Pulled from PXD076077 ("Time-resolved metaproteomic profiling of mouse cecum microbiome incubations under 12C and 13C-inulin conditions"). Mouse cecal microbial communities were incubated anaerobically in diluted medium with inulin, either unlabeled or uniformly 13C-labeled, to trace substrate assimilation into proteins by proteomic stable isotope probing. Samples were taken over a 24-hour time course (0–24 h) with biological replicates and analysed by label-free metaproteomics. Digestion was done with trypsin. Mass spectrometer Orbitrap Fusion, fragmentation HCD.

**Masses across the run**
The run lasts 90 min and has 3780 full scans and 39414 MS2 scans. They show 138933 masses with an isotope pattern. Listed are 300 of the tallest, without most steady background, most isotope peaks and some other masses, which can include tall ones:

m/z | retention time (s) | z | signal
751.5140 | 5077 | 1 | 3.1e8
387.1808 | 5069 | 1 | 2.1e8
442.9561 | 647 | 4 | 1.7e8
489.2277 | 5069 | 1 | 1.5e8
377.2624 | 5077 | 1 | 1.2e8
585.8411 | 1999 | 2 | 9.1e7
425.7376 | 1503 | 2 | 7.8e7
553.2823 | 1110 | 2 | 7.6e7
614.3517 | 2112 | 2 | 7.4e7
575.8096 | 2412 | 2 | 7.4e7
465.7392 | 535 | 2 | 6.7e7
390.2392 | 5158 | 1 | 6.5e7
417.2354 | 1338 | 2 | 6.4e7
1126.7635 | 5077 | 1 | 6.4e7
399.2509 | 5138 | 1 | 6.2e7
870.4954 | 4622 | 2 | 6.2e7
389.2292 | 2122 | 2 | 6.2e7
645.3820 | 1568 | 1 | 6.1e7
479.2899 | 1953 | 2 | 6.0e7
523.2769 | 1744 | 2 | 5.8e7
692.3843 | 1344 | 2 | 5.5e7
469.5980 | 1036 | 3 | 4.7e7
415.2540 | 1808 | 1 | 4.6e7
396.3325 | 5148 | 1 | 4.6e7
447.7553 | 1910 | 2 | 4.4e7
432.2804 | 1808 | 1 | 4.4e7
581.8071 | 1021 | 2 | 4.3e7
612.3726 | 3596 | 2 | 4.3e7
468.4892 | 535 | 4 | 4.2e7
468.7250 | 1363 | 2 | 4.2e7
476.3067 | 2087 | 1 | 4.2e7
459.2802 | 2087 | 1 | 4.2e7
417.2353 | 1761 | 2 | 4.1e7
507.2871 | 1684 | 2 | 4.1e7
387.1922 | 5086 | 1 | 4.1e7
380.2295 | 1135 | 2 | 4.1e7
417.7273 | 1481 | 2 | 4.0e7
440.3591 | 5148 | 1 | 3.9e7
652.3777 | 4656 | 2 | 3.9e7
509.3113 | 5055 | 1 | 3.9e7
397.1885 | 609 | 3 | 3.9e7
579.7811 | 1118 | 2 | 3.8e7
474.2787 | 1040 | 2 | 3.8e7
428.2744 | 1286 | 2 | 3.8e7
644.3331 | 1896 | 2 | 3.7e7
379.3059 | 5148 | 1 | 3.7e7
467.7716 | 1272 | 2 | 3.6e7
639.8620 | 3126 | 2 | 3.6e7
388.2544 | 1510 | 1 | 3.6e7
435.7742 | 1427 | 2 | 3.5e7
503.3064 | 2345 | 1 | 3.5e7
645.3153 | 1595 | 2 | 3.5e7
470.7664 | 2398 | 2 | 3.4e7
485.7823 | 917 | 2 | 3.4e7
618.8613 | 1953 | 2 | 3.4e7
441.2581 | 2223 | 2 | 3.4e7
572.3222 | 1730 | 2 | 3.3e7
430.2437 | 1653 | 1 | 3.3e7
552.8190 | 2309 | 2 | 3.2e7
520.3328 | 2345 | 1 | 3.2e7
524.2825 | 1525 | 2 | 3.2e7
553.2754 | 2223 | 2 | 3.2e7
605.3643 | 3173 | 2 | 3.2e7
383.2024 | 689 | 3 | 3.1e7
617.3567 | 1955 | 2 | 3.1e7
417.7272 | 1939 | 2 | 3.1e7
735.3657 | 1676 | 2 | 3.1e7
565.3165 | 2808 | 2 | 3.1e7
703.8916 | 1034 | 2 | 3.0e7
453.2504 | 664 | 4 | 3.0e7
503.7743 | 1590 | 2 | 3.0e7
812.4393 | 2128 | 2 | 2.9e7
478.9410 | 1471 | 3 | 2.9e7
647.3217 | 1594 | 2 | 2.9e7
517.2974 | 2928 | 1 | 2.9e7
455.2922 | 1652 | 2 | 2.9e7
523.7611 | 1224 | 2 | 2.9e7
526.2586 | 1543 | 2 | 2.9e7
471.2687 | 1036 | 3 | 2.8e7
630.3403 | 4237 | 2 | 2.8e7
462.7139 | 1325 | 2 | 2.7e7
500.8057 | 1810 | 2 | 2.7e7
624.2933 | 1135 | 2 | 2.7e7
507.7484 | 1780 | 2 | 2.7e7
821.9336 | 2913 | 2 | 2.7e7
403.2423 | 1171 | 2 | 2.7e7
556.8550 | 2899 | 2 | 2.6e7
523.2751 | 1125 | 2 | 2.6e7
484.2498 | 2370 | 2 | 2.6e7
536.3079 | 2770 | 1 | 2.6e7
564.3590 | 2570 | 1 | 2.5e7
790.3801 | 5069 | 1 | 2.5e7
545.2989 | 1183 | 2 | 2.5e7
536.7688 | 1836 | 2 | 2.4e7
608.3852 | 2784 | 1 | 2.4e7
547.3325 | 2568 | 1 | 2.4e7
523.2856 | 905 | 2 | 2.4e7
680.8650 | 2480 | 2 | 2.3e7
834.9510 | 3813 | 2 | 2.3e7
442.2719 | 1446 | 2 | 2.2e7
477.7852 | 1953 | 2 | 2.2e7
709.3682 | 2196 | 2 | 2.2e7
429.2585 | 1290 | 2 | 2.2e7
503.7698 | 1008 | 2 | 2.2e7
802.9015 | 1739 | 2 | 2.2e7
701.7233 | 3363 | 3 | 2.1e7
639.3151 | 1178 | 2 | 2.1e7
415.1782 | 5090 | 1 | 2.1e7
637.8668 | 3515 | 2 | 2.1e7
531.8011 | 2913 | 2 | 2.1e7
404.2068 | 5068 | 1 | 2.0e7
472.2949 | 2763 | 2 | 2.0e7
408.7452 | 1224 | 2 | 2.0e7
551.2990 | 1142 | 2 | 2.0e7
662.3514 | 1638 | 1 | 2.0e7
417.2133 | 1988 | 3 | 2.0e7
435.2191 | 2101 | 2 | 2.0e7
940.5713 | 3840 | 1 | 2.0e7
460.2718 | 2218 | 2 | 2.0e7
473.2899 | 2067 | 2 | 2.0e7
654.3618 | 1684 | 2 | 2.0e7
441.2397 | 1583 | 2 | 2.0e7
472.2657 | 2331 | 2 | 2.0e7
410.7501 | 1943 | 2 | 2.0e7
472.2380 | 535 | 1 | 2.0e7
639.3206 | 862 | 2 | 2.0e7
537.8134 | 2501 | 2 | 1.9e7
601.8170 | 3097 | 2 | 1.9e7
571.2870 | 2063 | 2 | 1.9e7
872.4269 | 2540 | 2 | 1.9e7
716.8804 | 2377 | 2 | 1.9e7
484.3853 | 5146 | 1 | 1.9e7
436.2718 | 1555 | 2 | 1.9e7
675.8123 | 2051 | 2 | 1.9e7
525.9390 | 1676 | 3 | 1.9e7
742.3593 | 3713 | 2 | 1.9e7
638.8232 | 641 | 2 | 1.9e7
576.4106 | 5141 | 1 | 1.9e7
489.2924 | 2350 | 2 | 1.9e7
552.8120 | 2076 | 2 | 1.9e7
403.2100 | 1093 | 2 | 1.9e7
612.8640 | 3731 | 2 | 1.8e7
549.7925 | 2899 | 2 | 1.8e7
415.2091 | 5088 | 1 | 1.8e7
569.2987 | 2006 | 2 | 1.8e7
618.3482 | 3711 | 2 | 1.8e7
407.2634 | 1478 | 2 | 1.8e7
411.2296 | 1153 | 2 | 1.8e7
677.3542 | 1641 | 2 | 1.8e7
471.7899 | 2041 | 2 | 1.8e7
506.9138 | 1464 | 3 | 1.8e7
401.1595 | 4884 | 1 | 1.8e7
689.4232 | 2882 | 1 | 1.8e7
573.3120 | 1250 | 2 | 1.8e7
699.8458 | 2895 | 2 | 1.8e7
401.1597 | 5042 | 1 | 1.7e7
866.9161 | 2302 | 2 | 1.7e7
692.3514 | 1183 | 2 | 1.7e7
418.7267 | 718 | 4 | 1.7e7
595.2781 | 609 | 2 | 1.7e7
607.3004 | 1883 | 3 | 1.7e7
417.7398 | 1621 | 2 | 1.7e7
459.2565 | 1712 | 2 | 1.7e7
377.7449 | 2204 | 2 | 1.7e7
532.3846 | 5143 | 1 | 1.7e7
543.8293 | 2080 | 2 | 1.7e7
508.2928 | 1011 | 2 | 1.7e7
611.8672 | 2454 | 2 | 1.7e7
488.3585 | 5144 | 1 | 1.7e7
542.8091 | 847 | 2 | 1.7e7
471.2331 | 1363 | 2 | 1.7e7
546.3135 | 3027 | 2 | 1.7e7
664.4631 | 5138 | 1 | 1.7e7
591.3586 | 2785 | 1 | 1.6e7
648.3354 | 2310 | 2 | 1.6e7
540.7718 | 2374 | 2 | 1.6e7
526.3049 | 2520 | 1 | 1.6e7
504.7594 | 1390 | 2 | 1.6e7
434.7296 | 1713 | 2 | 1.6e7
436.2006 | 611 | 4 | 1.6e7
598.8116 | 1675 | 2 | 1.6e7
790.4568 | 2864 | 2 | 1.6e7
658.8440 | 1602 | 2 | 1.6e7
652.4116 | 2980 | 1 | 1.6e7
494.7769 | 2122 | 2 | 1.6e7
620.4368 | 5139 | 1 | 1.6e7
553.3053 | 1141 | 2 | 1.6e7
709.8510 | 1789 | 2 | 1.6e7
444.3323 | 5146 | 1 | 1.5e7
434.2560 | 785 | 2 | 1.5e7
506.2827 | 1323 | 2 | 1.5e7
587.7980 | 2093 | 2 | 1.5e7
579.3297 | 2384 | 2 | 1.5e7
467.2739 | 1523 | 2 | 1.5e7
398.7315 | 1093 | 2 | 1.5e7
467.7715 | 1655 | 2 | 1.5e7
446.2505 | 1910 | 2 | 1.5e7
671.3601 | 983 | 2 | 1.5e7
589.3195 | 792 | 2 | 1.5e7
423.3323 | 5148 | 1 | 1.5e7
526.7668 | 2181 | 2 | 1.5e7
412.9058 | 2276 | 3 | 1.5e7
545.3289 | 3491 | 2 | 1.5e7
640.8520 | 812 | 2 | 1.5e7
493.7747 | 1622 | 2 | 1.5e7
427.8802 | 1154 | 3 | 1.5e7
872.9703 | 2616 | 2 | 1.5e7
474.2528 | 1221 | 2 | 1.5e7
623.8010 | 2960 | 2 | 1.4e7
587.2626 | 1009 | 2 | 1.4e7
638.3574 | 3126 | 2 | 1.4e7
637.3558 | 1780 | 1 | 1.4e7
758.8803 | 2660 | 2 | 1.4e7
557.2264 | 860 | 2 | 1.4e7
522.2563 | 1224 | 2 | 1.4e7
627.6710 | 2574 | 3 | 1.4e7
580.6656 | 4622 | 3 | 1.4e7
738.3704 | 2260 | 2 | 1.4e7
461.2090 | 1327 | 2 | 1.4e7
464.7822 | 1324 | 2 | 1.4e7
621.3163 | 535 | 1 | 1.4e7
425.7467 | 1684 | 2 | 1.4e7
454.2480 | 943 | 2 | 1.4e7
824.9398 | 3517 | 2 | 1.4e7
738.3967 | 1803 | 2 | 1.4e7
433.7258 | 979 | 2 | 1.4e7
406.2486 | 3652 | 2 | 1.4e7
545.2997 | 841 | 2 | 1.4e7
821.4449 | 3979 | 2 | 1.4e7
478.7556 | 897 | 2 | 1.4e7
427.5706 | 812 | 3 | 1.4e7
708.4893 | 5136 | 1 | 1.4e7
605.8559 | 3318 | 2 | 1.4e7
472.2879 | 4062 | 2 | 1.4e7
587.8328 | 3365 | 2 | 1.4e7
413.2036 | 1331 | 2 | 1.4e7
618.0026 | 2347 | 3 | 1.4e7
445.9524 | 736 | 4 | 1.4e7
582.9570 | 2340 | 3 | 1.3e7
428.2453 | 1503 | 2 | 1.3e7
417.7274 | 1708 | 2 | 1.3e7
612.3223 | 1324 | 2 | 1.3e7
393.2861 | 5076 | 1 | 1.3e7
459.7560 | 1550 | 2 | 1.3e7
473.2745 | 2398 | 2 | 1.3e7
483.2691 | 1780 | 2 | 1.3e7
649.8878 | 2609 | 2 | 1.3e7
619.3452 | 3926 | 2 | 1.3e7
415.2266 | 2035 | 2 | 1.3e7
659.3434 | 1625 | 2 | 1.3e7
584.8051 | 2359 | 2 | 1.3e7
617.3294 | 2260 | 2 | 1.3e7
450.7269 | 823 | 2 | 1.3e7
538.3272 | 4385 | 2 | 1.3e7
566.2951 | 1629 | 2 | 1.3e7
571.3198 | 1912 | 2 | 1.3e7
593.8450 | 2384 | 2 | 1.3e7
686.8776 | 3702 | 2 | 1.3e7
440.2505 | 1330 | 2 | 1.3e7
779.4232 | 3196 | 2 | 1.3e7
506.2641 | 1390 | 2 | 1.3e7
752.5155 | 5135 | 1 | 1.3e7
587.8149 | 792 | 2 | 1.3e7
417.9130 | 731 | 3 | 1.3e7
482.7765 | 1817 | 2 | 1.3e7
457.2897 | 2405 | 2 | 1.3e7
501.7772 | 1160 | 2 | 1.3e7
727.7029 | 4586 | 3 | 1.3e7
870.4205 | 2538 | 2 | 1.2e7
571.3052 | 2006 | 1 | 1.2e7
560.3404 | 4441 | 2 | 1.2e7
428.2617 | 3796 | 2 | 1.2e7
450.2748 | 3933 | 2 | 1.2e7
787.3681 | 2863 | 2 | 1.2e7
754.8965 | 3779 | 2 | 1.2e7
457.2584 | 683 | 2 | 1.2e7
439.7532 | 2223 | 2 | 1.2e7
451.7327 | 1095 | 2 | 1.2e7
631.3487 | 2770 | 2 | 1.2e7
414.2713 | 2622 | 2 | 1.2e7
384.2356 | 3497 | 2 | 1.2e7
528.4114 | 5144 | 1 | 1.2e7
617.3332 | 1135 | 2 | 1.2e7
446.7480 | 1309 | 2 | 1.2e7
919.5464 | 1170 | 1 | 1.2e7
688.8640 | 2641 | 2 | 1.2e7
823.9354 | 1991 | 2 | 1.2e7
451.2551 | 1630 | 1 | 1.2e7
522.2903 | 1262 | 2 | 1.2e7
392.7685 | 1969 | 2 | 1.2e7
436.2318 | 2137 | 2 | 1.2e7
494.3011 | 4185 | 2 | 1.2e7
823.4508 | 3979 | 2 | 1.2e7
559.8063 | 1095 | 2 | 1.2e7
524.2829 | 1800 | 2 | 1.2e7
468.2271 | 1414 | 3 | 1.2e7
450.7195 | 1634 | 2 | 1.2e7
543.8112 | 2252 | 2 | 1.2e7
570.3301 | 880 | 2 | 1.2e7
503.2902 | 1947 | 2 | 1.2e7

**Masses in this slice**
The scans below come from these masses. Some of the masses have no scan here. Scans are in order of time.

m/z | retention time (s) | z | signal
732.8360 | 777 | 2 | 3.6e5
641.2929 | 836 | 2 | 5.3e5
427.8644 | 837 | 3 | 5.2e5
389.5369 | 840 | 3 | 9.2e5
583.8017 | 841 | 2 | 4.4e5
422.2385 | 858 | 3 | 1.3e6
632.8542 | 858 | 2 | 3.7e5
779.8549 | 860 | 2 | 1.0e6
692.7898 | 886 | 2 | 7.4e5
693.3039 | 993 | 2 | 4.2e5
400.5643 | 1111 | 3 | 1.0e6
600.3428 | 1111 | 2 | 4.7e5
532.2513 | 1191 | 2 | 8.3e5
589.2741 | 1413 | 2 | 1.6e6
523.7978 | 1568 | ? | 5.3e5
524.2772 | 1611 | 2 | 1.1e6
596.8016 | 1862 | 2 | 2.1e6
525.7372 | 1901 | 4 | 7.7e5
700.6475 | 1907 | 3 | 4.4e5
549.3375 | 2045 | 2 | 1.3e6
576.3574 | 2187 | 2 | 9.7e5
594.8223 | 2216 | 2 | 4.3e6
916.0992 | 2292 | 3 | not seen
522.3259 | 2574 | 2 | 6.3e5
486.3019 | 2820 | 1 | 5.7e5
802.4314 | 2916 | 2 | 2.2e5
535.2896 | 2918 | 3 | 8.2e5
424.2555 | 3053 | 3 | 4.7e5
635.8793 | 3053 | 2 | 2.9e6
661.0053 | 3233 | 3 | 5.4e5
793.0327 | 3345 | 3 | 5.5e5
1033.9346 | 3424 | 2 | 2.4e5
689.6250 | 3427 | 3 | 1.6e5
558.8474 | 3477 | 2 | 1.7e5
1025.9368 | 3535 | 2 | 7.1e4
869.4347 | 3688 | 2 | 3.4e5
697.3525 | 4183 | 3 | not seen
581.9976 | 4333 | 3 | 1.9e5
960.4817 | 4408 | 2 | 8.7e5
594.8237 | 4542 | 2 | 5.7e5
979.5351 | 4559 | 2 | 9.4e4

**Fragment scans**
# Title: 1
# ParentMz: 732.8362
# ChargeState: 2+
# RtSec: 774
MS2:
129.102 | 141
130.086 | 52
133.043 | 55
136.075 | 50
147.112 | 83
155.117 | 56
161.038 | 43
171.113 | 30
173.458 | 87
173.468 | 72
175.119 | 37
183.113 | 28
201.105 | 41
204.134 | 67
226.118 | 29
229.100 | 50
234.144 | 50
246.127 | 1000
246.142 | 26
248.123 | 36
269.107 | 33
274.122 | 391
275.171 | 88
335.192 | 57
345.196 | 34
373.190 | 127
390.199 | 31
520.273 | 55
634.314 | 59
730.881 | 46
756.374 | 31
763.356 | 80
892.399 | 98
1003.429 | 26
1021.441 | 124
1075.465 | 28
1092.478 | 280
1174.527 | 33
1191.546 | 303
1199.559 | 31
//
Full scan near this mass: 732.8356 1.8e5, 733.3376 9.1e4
Fragment annotation:
147.112	y1 +K
234.144	y2 +S
335.192	y3 +T
520.273	y5 +GQ
634.314	y6 +N
763.356	y7 +E
892.399	y8 +E
1021.441	y9 +E
1092.478	y10 +A
1191.546	y11 +V
274.122	b2 +C(+57.02)I
373.190	b3 +V
129.102	y1-H2O
130.086	y1-NH3
1003.429	y9-H2O
1174.527	y11-NH3
133.043	a1
246.127	a2
345.196	a3
171.113	internal VA
What it could be:
* C(+57.02)IVAEEENGQTSK, 0.99

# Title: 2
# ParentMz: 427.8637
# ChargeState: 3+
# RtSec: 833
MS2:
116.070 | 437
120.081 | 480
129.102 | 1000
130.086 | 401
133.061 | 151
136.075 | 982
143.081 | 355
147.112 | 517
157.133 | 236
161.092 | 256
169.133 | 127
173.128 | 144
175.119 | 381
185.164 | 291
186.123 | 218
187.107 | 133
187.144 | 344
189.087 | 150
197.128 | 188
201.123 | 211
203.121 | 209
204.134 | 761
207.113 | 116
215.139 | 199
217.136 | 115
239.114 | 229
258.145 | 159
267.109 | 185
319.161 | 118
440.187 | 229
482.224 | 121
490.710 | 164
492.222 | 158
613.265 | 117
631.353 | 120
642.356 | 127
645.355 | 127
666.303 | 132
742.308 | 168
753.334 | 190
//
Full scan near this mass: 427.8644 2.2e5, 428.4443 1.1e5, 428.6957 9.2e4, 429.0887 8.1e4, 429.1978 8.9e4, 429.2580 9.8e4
Fragment annotation:
147.112	y1 +K
204.134	y2 +G
319.161	y3 +D
482.224	y4 +Y
613.265	y5 +M
742.308	y6 +E
440.187	y7²⁺ +H
490.710	y8²⁺ +T
189.087	b2 +ST
129.102	y1-H2O
130.086	y1-NH3
186.123	y2-H2O
187.107	y2-NH3
161.092	a2
136.075	imm(Y)
What it could be:
* STLTHEMYDGK, 0.99

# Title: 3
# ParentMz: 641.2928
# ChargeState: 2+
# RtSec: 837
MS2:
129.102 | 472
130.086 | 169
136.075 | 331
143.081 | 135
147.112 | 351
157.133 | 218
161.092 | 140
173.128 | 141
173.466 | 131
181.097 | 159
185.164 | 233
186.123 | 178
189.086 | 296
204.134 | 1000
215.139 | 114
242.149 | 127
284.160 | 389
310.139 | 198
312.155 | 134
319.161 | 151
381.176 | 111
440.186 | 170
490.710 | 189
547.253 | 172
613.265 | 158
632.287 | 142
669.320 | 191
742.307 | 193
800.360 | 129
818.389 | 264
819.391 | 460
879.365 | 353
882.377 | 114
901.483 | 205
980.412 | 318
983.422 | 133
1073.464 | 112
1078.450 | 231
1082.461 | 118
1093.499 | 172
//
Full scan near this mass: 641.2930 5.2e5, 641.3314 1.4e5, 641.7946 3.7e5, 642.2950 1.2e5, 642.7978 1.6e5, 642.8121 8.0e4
The same neutral mass as scan 2, at another charge and at about the same time. The peaks in common include that scan's b2, y1, y2, y3, y5, y6, y7²⁺ and y8²⁺.
Fragment annotation:
147.112	y1 +K
204.134	y2 +G
319.161	y3 +D
613.265	y5 +MY
742.307	y6 +E
879.365	y7 +H
440.186	y7²⁺
980.412	y8 +T
490.710	y8²⁺
1093.499	y9 +L
547.253	y9²⁺
189.086	b2 +ST
669.320	b6
800.360	b7 +M
1078.450	b9 +YD
129.102	y1-H2O
130.086	y1-NH3
186.123	y2-H2O
284.160	b3-H2O
161.092	a2
632.287	prec-H2O²⁺
215.139	internal TL
136.075	imm(Y)
What it could be:
* STLTHEMYDGK, 0.99

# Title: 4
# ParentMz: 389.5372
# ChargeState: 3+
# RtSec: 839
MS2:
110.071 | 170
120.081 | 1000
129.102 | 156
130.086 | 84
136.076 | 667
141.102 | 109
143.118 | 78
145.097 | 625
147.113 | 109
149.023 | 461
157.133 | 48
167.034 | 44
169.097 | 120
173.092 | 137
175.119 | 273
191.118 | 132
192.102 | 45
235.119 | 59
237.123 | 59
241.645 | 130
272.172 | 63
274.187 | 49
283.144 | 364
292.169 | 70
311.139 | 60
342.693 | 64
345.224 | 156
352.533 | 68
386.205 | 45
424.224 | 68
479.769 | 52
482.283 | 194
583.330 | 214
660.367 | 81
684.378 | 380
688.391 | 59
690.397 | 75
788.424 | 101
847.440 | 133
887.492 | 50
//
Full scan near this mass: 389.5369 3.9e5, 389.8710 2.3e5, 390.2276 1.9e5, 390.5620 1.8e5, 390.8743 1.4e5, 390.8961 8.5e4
Fragment annotation:
175.119	y1 +R
274.187	y2 +V
345.224	y3 +A
482.283	y4 +H
241.645	y4²⁺
583.330	y5 +T
292.169	y5²⁺
684.378	y6 +T
342.693	y6²⁺
847.440	y7 +Y
424.224	y7²⁺
173.092	b2 +TA
145.097	a2
283.144	internal FY-CO
311.139	internal FY
110.071	imm(H)
120.081	imm(F)
136.076	imm(Y)
What it could be:
* TAFYTTHAVR, 0.99

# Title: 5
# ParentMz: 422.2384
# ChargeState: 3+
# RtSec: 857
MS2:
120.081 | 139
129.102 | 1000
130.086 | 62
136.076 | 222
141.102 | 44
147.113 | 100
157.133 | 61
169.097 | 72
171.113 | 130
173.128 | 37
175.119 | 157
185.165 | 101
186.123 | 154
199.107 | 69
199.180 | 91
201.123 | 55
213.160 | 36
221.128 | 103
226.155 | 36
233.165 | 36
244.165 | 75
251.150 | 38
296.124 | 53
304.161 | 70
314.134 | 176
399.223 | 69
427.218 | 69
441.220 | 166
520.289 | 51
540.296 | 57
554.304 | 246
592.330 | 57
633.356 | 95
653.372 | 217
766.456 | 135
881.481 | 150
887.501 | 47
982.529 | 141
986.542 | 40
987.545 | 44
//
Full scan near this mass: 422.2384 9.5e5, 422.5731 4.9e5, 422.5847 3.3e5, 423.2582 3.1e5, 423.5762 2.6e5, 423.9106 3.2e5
Fragment annotation:
175.119	y1 +R
304.161	y2 +E
441.220	y3 +H
554.304	y4 +L
653.372	y5 +V
766.456	y6 +I
881.481	y7 +D
982.529	y8 +T
540.296	y9²⁺ +P
186.123	b2 +GK
169.097	b2-NH3
296.124	internal PTD-H2O
314.134	internal PTD
427.218	internal PTDI
What it could be:
* GKPTDIVLHER, 0.99

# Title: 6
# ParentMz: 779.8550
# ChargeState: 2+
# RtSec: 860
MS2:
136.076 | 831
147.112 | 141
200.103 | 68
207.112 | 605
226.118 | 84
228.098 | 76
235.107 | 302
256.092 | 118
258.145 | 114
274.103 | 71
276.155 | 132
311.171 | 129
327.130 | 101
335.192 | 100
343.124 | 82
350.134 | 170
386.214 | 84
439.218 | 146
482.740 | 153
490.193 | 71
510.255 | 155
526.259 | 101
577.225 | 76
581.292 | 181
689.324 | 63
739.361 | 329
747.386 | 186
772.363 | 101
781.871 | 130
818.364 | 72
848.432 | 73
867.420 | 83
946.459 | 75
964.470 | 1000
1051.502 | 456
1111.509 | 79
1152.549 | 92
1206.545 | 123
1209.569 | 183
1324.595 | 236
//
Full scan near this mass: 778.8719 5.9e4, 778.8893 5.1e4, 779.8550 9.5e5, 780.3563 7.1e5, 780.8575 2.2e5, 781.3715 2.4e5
Fragment annotation:
147.112	y1 +K
276.155	y2 +E
439.218	y3 +Y
510.255	y4 +A
581.292	y5 +A
739.361	y7 +GT
867.420	y8 +Q
964.470	y9 +P
482.740	y9²⁺
1051.502	y10 +S
526.259	y10²⁺
1152.549	y11 +T
1209.569	y12 +G
1324.595	y13 +D
235.107	b2 +YA
350.134	b3 +D
258.145	y2-H2O
946.459	y9-H2O
490.193	b5-H2O
577.225	b6-H2O
207.112	a2
226.118	internal PQ
256.092	internal DGT-H2O
274.103	internal DGT
136.076	imm(Y)
What it could be:
* YADGTSPQGTAAYEK, 0.99

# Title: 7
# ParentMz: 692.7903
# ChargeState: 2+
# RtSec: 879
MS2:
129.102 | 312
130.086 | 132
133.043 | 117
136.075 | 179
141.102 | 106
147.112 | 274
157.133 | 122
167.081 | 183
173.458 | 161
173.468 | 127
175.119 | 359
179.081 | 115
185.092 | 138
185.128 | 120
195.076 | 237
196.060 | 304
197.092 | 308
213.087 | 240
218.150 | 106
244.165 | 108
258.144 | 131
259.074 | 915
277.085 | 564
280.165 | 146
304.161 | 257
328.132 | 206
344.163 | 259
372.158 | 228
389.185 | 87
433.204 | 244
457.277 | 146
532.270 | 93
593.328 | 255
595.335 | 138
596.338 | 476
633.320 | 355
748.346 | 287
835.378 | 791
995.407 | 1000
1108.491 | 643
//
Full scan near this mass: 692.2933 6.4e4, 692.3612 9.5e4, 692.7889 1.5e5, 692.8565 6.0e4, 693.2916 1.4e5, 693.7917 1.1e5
Fragment annotation:
175.119	y1 +R
304.161	y2 +E
433.204	y3 +E
532.270	y4 +V
633.320	y5 +T
748.346	y6 +D
835.378	y7 +S
995.407	y8 +C(+57.02)
1108.491	y9 +I
277.085	b2 +EM(+15.99)
213.087	b2-CH4SO
259.074	b2-H2O
372.158	b3-H2O
133.043	imm(C(cam))
What it could be:
* EM(+15.99)IC(+57.02)SDTVEER, 0.99

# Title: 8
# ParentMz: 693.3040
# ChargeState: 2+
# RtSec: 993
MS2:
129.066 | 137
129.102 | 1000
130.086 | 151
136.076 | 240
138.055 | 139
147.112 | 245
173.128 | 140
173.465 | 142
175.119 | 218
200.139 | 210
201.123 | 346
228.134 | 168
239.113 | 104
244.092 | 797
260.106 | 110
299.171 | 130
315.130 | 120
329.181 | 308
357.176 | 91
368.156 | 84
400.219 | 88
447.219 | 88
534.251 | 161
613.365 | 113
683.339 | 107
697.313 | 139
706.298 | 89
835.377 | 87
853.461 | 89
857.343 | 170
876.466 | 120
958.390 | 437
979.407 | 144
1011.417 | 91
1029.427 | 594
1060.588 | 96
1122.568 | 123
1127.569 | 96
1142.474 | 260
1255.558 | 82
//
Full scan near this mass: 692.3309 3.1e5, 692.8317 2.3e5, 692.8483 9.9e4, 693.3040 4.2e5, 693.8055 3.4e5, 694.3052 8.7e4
Fragment annotation:
147.112	y1 +K
447.219	y4 +NAD
534.251	y5 +S
697.313	y6 +Y
857.343	y7 +C(+57.02)
958.390	y8 +T
1029.427	y9 +A
129.066	b2 +AG
244.092	b3 +D
357.176	b4 +I
129.102	y1-H2O
130.086	y1-NH3
1011.417	y9-H2O
329.181	a4
136.076	imm(Y)
What it could be:
* AGDIATC(+57.02)YSNADK, 0.99
Looks chimeric with: KLYSWNDENSK [z=2] - y6 706.298, y8 979.407, y9 1142.474, y10 1255.558

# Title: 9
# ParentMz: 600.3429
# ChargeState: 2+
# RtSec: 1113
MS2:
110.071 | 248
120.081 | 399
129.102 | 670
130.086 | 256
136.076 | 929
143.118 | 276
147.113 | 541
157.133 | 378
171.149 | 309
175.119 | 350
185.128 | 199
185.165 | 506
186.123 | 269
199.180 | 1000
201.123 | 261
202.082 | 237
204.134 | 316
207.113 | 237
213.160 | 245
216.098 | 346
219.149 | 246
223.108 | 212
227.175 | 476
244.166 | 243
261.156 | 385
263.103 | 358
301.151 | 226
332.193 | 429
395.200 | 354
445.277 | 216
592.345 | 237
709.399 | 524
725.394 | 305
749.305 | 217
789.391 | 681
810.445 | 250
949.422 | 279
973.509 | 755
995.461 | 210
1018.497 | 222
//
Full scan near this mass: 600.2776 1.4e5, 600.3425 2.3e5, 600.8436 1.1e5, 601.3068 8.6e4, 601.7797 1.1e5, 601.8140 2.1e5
Fragment annotation:
147.113	y1 +K
204.134	y2 +G
709.399	y7
810.445	y8 +T
973.509	y9 +Y
227.175	b2 +II
129.102	y1-H2O
130.086	y1-NH3
186.123	y2-H2O
199.180	a2
216.098	internal GTG
110.071	imm(H)
136.076	imm(Y)
What it could be:
* IIYTPLHGTGK, 0.99
Looks chimeric with: SNDC(+57.02)QFLAGGK [z=2] - b2 202.082, y3 261.156, y4 332.193, y5 445.277, y6 592.345, y9 995.461

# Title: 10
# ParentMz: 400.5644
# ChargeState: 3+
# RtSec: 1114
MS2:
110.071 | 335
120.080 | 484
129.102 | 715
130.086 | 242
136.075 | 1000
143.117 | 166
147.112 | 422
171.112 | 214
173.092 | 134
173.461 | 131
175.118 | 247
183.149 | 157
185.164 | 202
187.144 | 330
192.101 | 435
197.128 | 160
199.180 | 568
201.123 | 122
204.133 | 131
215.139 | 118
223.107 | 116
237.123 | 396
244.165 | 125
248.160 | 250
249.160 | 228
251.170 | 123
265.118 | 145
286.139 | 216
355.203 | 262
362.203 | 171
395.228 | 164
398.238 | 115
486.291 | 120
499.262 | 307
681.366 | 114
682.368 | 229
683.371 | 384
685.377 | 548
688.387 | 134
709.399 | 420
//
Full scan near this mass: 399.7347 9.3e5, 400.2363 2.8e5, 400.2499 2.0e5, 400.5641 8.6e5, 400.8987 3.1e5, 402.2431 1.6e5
The same neutral mass as scan 9, at another charge and at about the same time. Recurring here: scan 9's y1, y2 and y7.
Fragment annotation:
147.112	y1 +K
204.133	y2 +G
362.203	y4 +GT
499.262	y5 +H
709.399	y7 +PL
355.203	y7²⁺
129.102	y1-H2O
130.086	y1-NH3
173.092	y4-NH3²⁺
199.180	a2
110.071	imm(H)
136.075	imm(Y)
What it could be:
* IIYTPLHGTGK, 0.99

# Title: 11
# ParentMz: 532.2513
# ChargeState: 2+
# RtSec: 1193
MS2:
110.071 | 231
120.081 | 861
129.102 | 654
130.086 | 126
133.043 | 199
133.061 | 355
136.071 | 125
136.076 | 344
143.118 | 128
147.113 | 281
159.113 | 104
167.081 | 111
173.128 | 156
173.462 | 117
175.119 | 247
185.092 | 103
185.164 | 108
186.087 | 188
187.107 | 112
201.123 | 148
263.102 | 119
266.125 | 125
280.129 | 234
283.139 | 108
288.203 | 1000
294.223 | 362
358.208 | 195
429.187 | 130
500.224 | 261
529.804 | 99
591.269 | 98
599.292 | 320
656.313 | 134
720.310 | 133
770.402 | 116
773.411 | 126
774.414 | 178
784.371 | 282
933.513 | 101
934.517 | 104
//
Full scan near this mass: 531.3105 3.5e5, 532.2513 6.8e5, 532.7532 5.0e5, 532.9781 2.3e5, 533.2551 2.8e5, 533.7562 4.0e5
Fragment annotation:
133.061	y1 +N
280.129	y2 +F
266.125	b3 +AGH
429.187	b4 +Y
500.224	b5 +A
599.292	b6 +V
656.313	b7 +G
784.371	b8 +Q
263.102	y2-NH3
110.071	imm(H)
120.081	imm(F)
136.076	imm(Y)
What it could be:
* AGHYAVGQFN, 0.99

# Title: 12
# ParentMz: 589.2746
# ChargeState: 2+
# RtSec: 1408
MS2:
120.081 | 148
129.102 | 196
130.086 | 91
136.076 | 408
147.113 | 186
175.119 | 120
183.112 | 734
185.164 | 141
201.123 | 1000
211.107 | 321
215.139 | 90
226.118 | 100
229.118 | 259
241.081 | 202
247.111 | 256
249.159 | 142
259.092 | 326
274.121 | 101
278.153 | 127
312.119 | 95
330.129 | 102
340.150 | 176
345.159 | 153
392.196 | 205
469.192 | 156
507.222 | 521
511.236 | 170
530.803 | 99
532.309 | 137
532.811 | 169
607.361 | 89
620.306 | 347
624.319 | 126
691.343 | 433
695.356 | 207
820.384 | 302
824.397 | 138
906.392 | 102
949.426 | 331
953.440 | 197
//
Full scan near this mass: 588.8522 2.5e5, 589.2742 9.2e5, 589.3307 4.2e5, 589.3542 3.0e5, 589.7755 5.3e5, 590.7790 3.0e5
Fragment annotation:
147.113	y1 +K
278.153	y2 +M
392.196	y3 +N
507.222	y4 +D
620.306	y5 +I
691.343	y6 +A
820.384	y7 +E
949.426	y8 +E
229.118	b2 +EV
129.102	y1-H2O
130.086	y1-NH3
211.107	b2-H2O
340.150	b3-H2O
469.192	b4-H2O
201.123	a2
241.081	internal EE-H2O
259.092	internal EE
312.119	internal EEA-H2O
330.129	internal EEA
What it could be:
* EVEEAIDNMK, 0.99

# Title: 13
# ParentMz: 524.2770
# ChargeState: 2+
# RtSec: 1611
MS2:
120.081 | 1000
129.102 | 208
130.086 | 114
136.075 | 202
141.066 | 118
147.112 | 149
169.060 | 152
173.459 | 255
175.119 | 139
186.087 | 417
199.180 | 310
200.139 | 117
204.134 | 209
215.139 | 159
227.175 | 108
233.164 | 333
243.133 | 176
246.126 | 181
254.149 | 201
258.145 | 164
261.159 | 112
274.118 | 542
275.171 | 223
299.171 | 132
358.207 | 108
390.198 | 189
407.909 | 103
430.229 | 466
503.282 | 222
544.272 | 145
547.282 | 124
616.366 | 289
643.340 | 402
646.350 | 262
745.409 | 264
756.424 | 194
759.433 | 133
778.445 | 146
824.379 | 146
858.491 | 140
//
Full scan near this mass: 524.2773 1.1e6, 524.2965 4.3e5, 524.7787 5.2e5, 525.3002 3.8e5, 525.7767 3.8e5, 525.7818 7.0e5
Fragment annotation:
147.112	y1 +K
204.134	y2 +G
430.229	y4 +PE
544.272	y5 +N
643.340	y6 +V
756.424	y7 +I
129.102	y1-H2O
130.086	y1-NH3
274.118	b3-H2O
120.081	imm(F)
What it could be:
* GSFIVNPEGK, 0.99

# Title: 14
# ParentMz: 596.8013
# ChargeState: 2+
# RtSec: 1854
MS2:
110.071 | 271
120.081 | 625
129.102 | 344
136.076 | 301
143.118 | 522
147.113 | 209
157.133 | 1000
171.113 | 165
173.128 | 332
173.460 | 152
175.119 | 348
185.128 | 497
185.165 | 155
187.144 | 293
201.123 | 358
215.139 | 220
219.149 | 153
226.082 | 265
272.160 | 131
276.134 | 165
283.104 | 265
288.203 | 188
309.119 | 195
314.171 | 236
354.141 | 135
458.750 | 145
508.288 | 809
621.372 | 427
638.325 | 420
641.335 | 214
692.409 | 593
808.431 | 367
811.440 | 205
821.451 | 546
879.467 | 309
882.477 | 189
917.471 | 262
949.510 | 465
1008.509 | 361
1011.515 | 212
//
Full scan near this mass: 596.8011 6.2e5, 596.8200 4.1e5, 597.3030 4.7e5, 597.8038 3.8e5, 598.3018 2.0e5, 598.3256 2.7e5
Fragment annotation:
175.119	y1 +R
508.288	y4 +GLY
621.372	y5 +I
692.409	y6 +A
821.451	y7 +E
949.510	y9 +GA
226.082	b2-H2O
283.104	b3-H2O
354.141	b4-H2O
314.171	internal EAI
136.076	imm(Y)
What it could be:
* ENGAEAIGLYR, 0.99

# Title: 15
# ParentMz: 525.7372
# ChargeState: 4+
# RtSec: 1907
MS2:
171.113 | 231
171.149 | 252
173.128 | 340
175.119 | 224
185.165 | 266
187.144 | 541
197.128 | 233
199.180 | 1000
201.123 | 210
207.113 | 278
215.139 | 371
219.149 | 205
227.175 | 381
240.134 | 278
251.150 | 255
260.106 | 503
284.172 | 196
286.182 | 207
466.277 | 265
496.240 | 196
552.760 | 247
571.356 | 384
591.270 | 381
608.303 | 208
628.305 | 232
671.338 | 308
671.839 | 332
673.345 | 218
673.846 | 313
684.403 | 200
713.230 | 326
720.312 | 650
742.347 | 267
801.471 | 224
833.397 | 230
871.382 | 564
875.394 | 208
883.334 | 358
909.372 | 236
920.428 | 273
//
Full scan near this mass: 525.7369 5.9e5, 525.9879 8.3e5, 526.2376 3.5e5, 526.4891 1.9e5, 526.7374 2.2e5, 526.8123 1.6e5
Fragment annotation:
284.172	y2 +HK
591.270	y4 +FC(+57.02)
720.312	y5 +E
833.397	y6 +I
920.428	y7 +S
552.760	y9²⁺ +PS
171.113	b2 +LG
What it could be:
* LGIC(+57.02)GEHGGDPSSIEFC(+57.02)HK, 0.90

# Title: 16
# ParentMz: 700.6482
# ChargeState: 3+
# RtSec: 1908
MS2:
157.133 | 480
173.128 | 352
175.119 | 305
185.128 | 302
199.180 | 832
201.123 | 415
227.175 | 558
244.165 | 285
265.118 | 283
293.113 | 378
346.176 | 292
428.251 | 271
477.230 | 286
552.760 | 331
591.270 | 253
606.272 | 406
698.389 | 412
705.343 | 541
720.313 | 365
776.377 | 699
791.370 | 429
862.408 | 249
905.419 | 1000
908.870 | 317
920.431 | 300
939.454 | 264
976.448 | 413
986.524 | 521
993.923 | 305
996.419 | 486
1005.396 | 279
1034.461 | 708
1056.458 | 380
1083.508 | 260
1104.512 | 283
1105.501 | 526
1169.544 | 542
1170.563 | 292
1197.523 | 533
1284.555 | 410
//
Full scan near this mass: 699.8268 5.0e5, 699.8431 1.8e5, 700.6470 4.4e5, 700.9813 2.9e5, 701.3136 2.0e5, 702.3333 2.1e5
Same neutral mass as scan 15, in a different charge state and at about the same time. Shared peaks include that scan's y4, y5, y7 and y9²⁺.
Fragment annotation:
591.270	y4
720.313	y5 +E
920.431	y7 +SI
1104.512	y9 +PS
552.760	y9²⁺
993.923	y18²⁺
996.419	b10
What it could be:
* LGIC(+57.02)GEHGGDPSSIEFC(+57.02)HK, 0.90

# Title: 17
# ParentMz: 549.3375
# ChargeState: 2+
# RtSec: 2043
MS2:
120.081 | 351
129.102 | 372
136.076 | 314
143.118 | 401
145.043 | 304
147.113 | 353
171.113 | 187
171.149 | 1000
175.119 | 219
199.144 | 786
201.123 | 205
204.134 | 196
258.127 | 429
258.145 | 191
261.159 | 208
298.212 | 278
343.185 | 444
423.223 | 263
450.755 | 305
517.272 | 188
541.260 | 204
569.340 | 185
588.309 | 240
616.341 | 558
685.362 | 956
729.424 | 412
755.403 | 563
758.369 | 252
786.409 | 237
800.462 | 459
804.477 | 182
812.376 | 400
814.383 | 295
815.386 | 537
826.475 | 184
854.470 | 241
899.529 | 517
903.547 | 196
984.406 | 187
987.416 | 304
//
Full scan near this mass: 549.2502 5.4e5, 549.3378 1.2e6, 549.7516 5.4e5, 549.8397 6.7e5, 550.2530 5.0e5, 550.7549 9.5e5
Fragment annotation:
147.113	y1 +K
204.134	y2 +G
616.341	y7
729.424	y8 +L
800.462	y9 +A
899.529	y10 +V
199.144	b2 +VV
298.212	b3 +V
129.102	y1-H2O
171.149	a2
What it could be:
* VVVALGGNALGK, 0.99

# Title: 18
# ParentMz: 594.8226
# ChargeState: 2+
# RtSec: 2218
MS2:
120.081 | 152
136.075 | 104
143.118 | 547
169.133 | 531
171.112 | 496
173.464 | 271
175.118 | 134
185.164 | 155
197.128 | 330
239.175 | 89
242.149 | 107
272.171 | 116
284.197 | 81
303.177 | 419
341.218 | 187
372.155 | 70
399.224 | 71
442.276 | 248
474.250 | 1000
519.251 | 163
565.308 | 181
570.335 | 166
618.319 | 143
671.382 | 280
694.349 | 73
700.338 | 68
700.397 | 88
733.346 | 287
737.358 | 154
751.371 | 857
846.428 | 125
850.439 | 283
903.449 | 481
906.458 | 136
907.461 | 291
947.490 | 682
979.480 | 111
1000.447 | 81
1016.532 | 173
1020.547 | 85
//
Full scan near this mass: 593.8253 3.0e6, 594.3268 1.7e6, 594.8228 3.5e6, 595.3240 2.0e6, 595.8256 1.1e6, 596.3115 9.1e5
Fragment annotation:
175.118	y1 +R
565.308	y5
694.349	y6 +E
751.371	y7 +G
850.439	y8 +V
947.490	y9 +P
474.250	y9²⁺
242.149	b3 +AGI
136.075	imm(Y)
What it could be:
* AGIPVGEGYIGR, 0.99
Looks chimeric with: AVIGLDVTDQR [z=2] - b2 171.112, b3 284.197, y2 303.177, b4 341.218, y4 519.251, y5 618.319, y6 733.346, y7 846.428, y8 903.449, y9 1016.532

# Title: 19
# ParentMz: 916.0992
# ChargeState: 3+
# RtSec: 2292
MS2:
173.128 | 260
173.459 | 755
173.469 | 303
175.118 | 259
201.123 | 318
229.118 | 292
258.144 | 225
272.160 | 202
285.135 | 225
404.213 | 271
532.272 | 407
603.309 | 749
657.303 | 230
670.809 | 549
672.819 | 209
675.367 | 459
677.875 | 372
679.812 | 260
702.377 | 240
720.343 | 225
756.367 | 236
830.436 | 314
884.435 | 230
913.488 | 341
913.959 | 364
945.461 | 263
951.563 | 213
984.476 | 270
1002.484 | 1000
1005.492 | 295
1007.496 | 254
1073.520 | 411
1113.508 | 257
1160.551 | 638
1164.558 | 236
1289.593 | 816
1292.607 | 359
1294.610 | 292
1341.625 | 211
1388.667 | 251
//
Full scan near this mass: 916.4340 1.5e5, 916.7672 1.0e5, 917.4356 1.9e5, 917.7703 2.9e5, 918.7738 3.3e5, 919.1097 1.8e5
Fragment annotation:
404.213	y3 +QEK
532.272	y4 +Q
603.309	y5 +A
702.377	y6 +V
830.436	y7 +Q
945.461	y8 +D
1002.484	y9 +G
1073.520	y10 +A
1160.551	y11 +S
1289.593	y12 +E
1388.667	y13 +V
285.135	b2 +HF
657.303	b5 +KED
756.367	b6 +V
984.476	b8 +VE
679.812	b12²⁺
258.144	y2-H2O
670.809	b12-H2O²⁺
720.343	b13-H2O²⁺
173.128	internal TV-CO
201.123	internal TV
229.118	internal VE
What it could be:
* HFKEDVVEESGTVESAGDQVAQQEK, 0.99

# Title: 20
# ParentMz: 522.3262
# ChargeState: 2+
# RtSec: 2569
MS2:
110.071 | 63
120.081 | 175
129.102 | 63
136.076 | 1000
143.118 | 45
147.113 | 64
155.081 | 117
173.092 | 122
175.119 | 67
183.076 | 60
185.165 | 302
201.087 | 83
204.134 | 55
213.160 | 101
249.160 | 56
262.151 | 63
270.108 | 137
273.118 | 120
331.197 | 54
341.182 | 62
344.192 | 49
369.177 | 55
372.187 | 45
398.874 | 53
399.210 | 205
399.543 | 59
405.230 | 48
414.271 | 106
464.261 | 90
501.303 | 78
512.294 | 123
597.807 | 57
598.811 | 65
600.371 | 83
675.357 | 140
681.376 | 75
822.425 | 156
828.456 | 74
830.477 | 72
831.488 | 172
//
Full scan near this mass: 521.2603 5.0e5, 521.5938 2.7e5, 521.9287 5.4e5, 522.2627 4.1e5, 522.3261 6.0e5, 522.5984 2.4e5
Fragment annotation:
147.113	y1 +K
204.134	y2 +G
414.271	y4 +PI
501.303	y5 +S
600.371	y6 +V
213.160	b2 +IV
129.102	y1-H2O
185.165	a2
What it could be:
* IVDLVSPIGK with an M+3 precursor, 0.95

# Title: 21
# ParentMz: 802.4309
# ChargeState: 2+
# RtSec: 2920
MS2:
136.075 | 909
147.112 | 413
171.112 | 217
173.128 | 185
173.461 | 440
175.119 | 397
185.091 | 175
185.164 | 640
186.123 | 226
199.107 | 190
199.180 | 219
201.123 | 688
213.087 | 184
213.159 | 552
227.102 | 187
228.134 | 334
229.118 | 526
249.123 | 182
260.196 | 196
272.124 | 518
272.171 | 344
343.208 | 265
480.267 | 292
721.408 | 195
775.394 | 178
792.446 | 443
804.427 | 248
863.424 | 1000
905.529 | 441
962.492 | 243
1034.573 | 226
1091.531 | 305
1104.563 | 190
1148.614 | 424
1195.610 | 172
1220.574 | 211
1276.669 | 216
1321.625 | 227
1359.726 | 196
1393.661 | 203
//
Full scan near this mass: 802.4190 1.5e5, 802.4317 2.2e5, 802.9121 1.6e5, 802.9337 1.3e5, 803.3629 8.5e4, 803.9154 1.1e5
Fragment annotation:
175.119	y1 +R
272.171	y2 +P
343.208	y3 +A
480.267	y4 +H
721.408	y6 +QI
792.446	y7 +A
905.529	y8 +I
1034.573	y9 +E
1148.614	y10 +N
1276.669	y11 +Q
229.118	b2 +DI
201.123	a2
What it could be:
* DIVQNEIAQIHAPR, 0.99

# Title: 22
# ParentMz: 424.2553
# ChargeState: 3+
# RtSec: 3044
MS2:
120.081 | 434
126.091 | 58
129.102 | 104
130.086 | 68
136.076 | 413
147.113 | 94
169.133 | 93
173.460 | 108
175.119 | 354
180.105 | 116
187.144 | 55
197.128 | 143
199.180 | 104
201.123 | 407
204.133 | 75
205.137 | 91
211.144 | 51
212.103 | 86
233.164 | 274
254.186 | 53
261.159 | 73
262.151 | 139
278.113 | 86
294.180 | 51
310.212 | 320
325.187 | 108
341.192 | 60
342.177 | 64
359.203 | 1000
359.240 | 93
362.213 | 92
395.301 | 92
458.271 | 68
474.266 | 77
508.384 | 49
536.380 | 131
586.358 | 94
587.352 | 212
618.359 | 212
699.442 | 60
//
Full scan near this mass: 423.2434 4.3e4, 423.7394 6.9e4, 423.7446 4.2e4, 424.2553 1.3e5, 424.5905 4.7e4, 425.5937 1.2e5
Fragment annotation:
175.119	y1 +R
262.151	y2 +S
359.203	y3 +P
180.105	y3²⁺
458.271	y4 +V
474.266	y8²⁺
211.144	b2 +LP
536.380	b5 +IVL
699.442	b6 +Y
341.192	y3-H2O
342.177	y3-NH3
508.384	a5
169.133	internal VP-CO
197.128	internal VP
278.113	internal YN
310.212	internal PIV
586.358	internal PIVLY
136.076	imm(Y)
What it could be:
* LPIVLYNVPSR, 0.99

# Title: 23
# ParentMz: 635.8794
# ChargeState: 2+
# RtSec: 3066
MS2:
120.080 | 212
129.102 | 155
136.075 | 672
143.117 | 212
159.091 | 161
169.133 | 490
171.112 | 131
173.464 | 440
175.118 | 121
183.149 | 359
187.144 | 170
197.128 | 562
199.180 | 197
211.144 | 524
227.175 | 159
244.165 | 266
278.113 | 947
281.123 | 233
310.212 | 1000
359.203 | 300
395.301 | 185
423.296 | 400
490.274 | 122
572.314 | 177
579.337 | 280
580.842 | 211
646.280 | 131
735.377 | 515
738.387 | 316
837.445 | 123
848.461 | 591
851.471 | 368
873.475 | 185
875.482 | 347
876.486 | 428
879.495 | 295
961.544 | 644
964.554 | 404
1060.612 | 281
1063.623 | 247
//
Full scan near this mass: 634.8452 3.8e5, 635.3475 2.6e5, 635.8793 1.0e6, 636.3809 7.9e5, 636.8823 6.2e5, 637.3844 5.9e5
Fragment annotation:
175.118	y1 +R
359.203	y3 +PS
572.314	y5 +NV
735.377	y6 +Y
848.461	y7 +L
961.544	y8 +I
1060.612	y9 +V
579.337	y10²⁺ +P
211.144	b2 +LP
310.212	b3 +V
423.296	b4 +I
183.149	a2
395.301	a4
169.133	internal PV-CO
197.128	internal PV
199.180	internal IL-CO
227.175	internal IL
278.113	internal YN
136.075	imm(Y)
What it could be:
* LPVILYNVPSR, 0.45
* LPIVLYNVPSR, 0.30
* another sequence or form, 0.25
Two adjacent residues could be the other way round.

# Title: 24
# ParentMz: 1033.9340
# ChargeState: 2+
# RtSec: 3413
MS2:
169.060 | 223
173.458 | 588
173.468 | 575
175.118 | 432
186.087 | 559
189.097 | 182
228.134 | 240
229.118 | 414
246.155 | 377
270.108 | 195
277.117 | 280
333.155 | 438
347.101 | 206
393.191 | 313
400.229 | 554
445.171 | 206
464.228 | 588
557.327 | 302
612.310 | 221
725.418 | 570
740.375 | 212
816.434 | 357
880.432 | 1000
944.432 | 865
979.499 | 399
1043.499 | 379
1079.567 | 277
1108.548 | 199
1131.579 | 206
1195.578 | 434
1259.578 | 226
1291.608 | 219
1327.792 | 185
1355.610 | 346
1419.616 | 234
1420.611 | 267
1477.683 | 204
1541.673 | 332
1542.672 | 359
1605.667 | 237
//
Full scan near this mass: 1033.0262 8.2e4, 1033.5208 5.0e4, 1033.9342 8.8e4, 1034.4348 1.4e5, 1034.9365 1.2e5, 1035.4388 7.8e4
Fragment annotation:
175.118	y1 +R
246.155	y2 +A
393.191	y3 +M(+15.99)
464.228	y4 +A
740.375	y6 +YL
944.432	y8 +GM(+15.99)
1043.499	y9 +V
1259.578	y11 +SE
1419.616	y12 +C(+57.02)
1605.667	y14 +GE
186.087	b2 +AN
333.155	b3 +F
400.229	y4-CH4SO
880.432	y8-CH4SO
979.499	y9-CH4SO
1108.548	y10-CH4SO
1195.578	y11-CH4SO
1355.610	y12-CH4SO
1541.673	y14-CH4SO
169.060	b2-NH3
445.171	b4-NH3
347.101	internal GEC(+57.02)
1420.611	y12 isotope
1542.672	y14-CH4SO isotope
What it could be:
* ANFEGEC(+57.02)SEVGM(+15.99)YLAM(+15.99)AR, 0.99

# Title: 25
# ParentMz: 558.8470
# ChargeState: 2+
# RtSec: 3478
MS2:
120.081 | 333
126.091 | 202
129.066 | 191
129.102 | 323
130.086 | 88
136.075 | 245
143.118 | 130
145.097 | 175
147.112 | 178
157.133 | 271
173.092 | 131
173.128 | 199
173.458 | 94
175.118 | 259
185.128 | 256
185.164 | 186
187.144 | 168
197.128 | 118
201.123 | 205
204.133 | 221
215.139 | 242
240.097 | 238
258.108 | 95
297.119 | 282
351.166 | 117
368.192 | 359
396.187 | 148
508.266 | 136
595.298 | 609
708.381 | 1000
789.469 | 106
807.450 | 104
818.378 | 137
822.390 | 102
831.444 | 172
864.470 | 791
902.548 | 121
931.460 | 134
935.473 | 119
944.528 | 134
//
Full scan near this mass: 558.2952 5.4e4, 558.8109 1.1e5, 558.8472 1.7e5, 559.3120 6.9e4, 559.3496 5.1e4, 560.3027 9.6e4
Fragment annotation:
147.112	y1 +K
789.469	y7
902.548	y8 +L
215.139	b2 +LT
129.102	y1-H2O
130.086	y1-NH3
197.128	b2-H2O
187.144	a2
What it could be:
* LTLTVLSLEK, 0.90

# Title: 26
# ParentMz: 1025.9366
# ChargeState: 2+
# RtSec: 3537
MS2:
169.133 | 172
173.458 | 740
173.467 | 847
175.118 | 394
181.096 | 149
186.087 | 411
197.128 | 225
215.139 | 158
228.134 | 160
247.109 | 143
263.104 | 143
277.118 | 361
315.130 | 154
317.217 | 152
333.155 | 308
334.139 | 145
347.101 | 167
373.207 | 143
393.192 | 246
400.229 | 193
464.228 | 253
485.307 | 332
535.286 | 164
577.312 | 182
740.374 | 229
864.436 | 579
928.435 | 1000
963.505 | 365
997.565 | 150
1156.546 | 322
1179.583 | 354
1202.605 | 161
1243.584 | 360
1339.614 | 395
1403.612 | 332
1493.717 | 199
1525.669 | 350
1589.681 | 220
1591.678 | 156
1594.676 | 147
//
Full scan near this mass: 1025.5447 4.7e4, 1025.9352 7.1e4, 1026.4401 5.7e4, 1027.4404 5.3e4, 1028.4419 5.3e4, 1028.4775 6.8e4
Compared with scan 24, this peptide measures about 15.99 Da lighter. The peaks in common include that scan's b2, b3, y1, y3, y4 and y6. Shifted by that mass: scan 24's y8 to 928.435, y11 to 1243.584, y12 to 1403.612, y14 to 1589.681.
Fragment annotation:
175.118	y1 +R
393.192	y3 +M(+15.99)A
464.228	y4 +A
577.312	y5 +L
740.374	y6 +Y
928.435	y8 +GM
1156.546	y10 +EV
1243.584	y11 +S
1403.612	y12 +C(+57.02)
1589.681	y14 +GE
186.087	b2 +AN
333.155	b3 +F
400.229	y4-CH4SO
864.436	y8-CH4SO
963.505	y9-CH4SO
1179.583	y11-CH4SO
1339.614	y12-CH4SO
1525.669	y14-CH4SO
334.139	internal FEG
347.101	internal GEC(+57.02)
What it could be:
* ANFEGEC(+57.02)SEVGMYLAM(+15.99)AR, 0.99

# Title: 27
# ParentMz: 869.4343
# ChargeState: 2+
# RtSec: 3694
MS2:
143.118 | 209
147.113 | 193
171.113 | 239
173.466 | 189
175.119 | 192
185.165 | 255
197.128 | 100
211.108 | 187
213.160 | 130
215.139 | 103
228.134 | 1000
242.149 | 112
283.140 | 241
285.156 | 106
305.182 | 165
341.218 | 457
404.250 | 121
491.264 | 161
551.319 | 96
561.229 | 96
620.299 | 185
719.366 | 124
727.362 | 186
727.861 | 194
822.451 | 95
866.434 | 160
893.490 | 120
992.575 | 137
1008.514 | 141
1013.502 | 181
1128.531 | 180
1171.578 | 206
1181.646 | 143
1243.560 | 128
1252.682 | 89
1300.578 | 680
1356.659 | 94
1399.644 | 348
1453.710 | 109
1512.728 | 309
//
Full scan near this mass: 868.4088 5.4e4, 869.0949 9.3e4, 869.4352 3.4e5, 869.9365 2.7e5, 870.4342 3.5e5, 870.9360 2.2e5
Fragment annotation:
147.113	y1 +K
491.264	y4 +NMV
822.451	y7 +FAI
893.490	y8 +A
1008.514	y9 +D
1171.578	y10 +Y
1356.659	y12 +GQ
1453.710	y13 +P
727.362	y13²⁺
171.113	b2 +LG
285.156	b3 +N
143.118	a2
283.140	internal PGQ
561.229	internal PGQYD
727.861	y13²⁺ isotope
What it could be:
* LGNPGQYDAFAINMVK, 0.99

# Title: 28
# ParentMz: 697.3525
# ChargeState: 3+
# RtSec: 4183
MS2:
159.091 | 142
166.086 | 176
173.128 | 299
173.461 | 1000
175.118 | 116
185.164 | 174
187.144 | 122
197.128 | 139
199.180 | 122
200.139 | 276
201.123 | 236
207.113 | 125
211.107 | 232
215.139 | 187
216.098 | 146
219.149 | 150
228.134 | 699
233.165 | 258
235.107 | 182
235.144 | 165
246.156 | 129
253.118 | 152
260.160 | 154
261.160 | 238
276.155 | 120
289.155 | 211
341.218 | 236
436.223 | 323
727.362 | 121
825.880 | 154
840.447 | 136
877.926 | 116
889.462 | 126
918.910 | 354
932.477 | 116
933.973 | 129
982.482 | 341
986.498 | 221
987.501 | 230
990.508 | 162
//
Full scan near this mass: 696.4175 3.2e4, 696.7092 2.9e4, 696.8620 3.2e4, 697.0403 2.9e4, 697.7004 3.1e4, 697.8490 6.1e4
Fragment annotation: -
What it could be: unknown

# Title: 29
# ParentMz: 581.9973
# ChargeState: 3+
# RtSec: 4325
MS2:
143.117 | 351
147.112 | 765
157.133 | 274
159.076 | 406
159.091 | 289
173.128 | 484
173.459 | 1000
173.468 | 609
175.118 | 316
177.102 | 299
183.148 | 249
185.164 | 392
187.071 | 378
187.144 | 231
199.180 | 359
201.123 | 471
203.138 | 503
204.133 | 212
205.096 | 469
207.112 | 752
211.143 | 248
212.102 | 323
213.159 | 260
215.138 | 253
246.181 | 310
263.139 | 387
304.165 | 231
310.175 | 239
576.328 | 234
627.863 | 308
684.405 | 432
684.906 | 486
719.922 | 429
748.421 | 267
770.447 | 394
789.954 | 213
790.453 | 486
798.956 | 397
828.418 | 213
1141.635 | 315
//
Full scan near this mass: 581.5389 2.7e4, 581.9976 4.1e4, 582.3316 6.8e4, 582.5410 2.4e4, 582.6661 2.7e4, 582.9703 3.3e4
Fragment annotation:
147.112	y1 +K
246.181	y2 +V
1141.635	y9
627.863	y10²⁺ +L
684.405	y11²⁺ +L
719.922	y12²⁺ +A
770.447	y13²⁺ +T
798.956	y14²⁺ +G
205.096	b2 +FG
789.954	y14-H2O²⁺
177.102	a2
159.091	imm(W)
684.906	y11²⁺ isotope
What it could be:
* FGTALLDIDRPWIVK, 0.99

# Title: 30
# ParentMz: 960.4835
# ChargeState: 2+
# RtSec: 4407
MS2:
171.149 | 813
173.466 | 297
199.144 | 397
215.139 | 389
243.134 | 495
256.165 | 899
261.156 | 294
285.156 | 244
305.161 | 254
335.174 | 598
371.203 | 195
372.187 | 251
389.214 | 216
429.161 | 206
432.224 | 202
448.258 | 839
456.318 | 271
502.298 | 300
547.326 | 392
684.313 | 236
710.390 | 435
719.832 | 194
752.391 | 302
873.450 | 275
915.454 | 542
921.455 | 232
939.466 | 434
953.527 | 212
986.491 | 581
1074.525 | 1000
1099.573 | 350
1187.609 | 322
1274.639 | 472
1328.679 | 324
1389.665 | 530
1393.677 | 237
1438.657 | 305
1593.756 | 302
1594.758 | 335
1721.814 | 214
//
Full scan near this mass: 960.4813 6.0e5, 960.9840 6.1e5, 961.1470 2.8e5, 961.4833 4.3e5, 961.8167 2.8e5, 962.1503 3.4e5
Fragment annotation:
335.174	y3 +GMK
448.258	y4 +L
547.326	y5 +V
710.390	y6 +Y
873.450	y7 +Y
1074.525	y9 +SN
1187.609	y10 +L
1274.639	y11 +S
1389.665	y12 +D
1593.756	y14 +GF
1721.814	y16 +GA
199.144	b2 +VV
256.165	b3 +G
915.454	b10-H2O
171.149	a2
285.156	internal VGAG
1594.758	y14 isotope
What it could be:
* VVGAGFDSLSNYYVLGMK, 0.99

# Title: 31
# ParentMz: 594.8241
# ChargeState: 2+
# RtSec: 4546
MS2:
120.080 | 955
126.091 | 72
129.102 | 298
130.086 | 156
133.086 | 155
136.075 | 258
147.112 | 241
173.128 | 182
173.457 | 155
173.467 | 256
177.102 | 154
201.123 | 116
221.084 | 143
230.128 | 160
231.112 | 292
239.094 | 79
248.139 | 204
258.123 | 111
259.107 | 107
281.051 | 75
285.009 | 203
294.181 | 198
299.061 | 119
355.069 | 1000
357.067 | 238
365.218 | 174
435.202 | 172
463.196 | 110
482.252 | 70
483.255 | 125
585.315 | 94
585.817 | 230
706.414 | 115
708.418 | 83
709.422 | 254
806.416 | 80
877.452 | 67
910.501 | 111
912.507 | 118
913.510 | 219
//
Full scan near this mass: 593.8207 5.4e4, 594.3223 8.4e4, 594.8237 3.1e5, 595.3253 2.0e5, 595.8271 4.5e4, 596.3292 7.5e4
Fragment annotation:
147.112	y1 +K
294.181	y2 +F
365.218	y3 +A
706.414	y6 +LLD
910.501	y8 +GF
129.102	y1-H2O
130.086	y1-NH3
258.123	b2-H2O
259.107	b2-NH3
463.196	b4-NH3
248.139	a2
120.080	imm(F)
What it could be:
* QFGFLLDAFK with an M+3 precursor, 0.99

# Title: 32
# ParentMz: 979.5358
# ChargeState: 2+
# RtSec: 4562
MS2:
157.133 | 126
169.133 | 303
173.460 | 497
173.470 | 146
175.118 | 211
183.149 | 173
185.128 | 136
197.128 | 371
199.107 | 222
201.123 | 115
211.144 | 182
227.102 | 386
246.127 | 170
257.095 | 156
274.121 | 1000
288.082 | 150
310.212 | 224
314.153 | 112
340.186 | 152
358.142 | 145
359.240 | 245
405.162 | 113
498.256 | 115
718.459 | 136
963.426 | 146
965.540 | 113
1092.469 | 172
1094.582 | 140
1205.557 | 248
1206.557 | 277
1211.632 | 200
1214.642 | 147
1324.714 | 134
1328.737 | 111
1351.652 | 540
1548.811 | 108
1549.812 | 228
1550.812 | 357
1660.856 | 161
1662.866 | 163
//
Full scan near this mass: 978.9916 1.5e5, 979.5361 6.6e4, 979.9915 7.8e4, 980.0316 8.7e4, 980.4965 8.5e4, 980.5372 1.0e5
Fragment annotation:
175.118	y1 +R
359.240	y3 +AI
1351.652	y11
1660.856	y14 +PVL
185.128	b2 +AL
157.133	a2
What it could be:
* ALIPVLPTEEEFPYAIR, 0.90

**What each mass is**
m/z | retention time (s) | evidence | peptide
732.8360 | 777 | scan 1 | C(+57.02)IVAEEENGQTSK
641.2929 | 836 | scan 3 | STLTHEMYDGK
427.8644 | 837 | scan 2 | STLTHEMYDGK
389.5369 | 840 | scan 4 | TAFYTTHAVR
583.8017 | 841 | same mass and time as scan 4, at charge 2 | TAFYTTHAVR
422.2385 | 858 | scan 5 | GKPTDIVLHER
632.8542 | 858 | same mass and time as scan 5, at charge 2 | GKPTDIVLHER
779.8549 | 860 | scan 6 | YADGTSPQGTAAYEK
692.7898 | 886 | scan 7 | EM(+15.99)IC(+57.02)SDTVEER
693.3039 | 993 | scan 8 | AGDIATC(+57.02)YSNADK
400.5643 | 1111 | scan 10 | IIYTPLHGTGK
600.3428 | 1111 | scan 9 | IIYTPLHGTGK
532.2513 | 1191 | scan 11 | AGHYAVGQFN
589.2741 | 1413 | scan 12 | EVEEAIDNMK
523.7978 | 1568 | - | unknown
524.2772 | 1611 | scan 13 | GSFIVNPEGK
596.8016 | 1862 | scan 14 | ENGAEAIGLYR
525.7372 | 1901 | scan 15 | LGIC(+57.02)GEHGGDPSSIEFC(+57.02)HK
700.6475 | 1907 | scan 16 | LGIC(+57.02)GEHGGDPSSIEFC(+57.02)HK
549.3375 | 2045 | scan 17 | VVVALGGNALGK
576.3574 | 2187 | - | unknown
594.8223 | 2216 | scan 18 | AGIPVGEGYIGR
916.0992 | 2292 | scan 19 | HFKEDVVEESGTVESAGDQVAQQEK
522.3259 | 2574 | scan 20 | IVDLVSPIGK with an M+3 precursor
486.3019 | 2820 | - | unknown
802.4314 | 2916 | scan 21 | DIVQNEIAQIHAPR
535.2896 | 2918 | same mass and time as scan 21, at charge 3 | DIVQNEIAQIHAPR
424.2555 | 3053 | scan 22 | LPIVLYNVPSR
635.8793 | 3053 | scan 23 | LPVILYNVPSR (only a guess)
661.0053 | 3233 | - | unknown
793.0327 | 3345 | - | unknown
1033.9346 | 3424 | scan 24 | ANFEGEC(+57.02)SEVGM(+15.99)YLAM(+15.99)AR
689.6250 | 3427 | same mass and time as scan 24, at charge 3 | ANFEGEC(+57.02)SEVGM(+15.99)YLAM(+15.99)AR
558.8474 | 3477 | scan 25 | LTLTVLSLEK
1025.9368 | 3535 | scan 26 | ANFEGEC(+57.02)SEVGMYLAM(+15.99)AR
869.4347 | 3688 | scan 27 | LGNPGQYDAFAINMVK
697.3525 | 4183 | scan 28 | unknown
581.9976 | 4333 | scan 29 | FGTALLDIDRPWIVK
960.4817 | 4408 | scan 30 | VVGAGFDSLSNYYVLGMK
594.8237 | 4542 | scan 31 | QFGFLLDAFK with an M+3 precursor
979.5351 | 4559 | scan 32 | ALIPVLPTEEEFPYAIR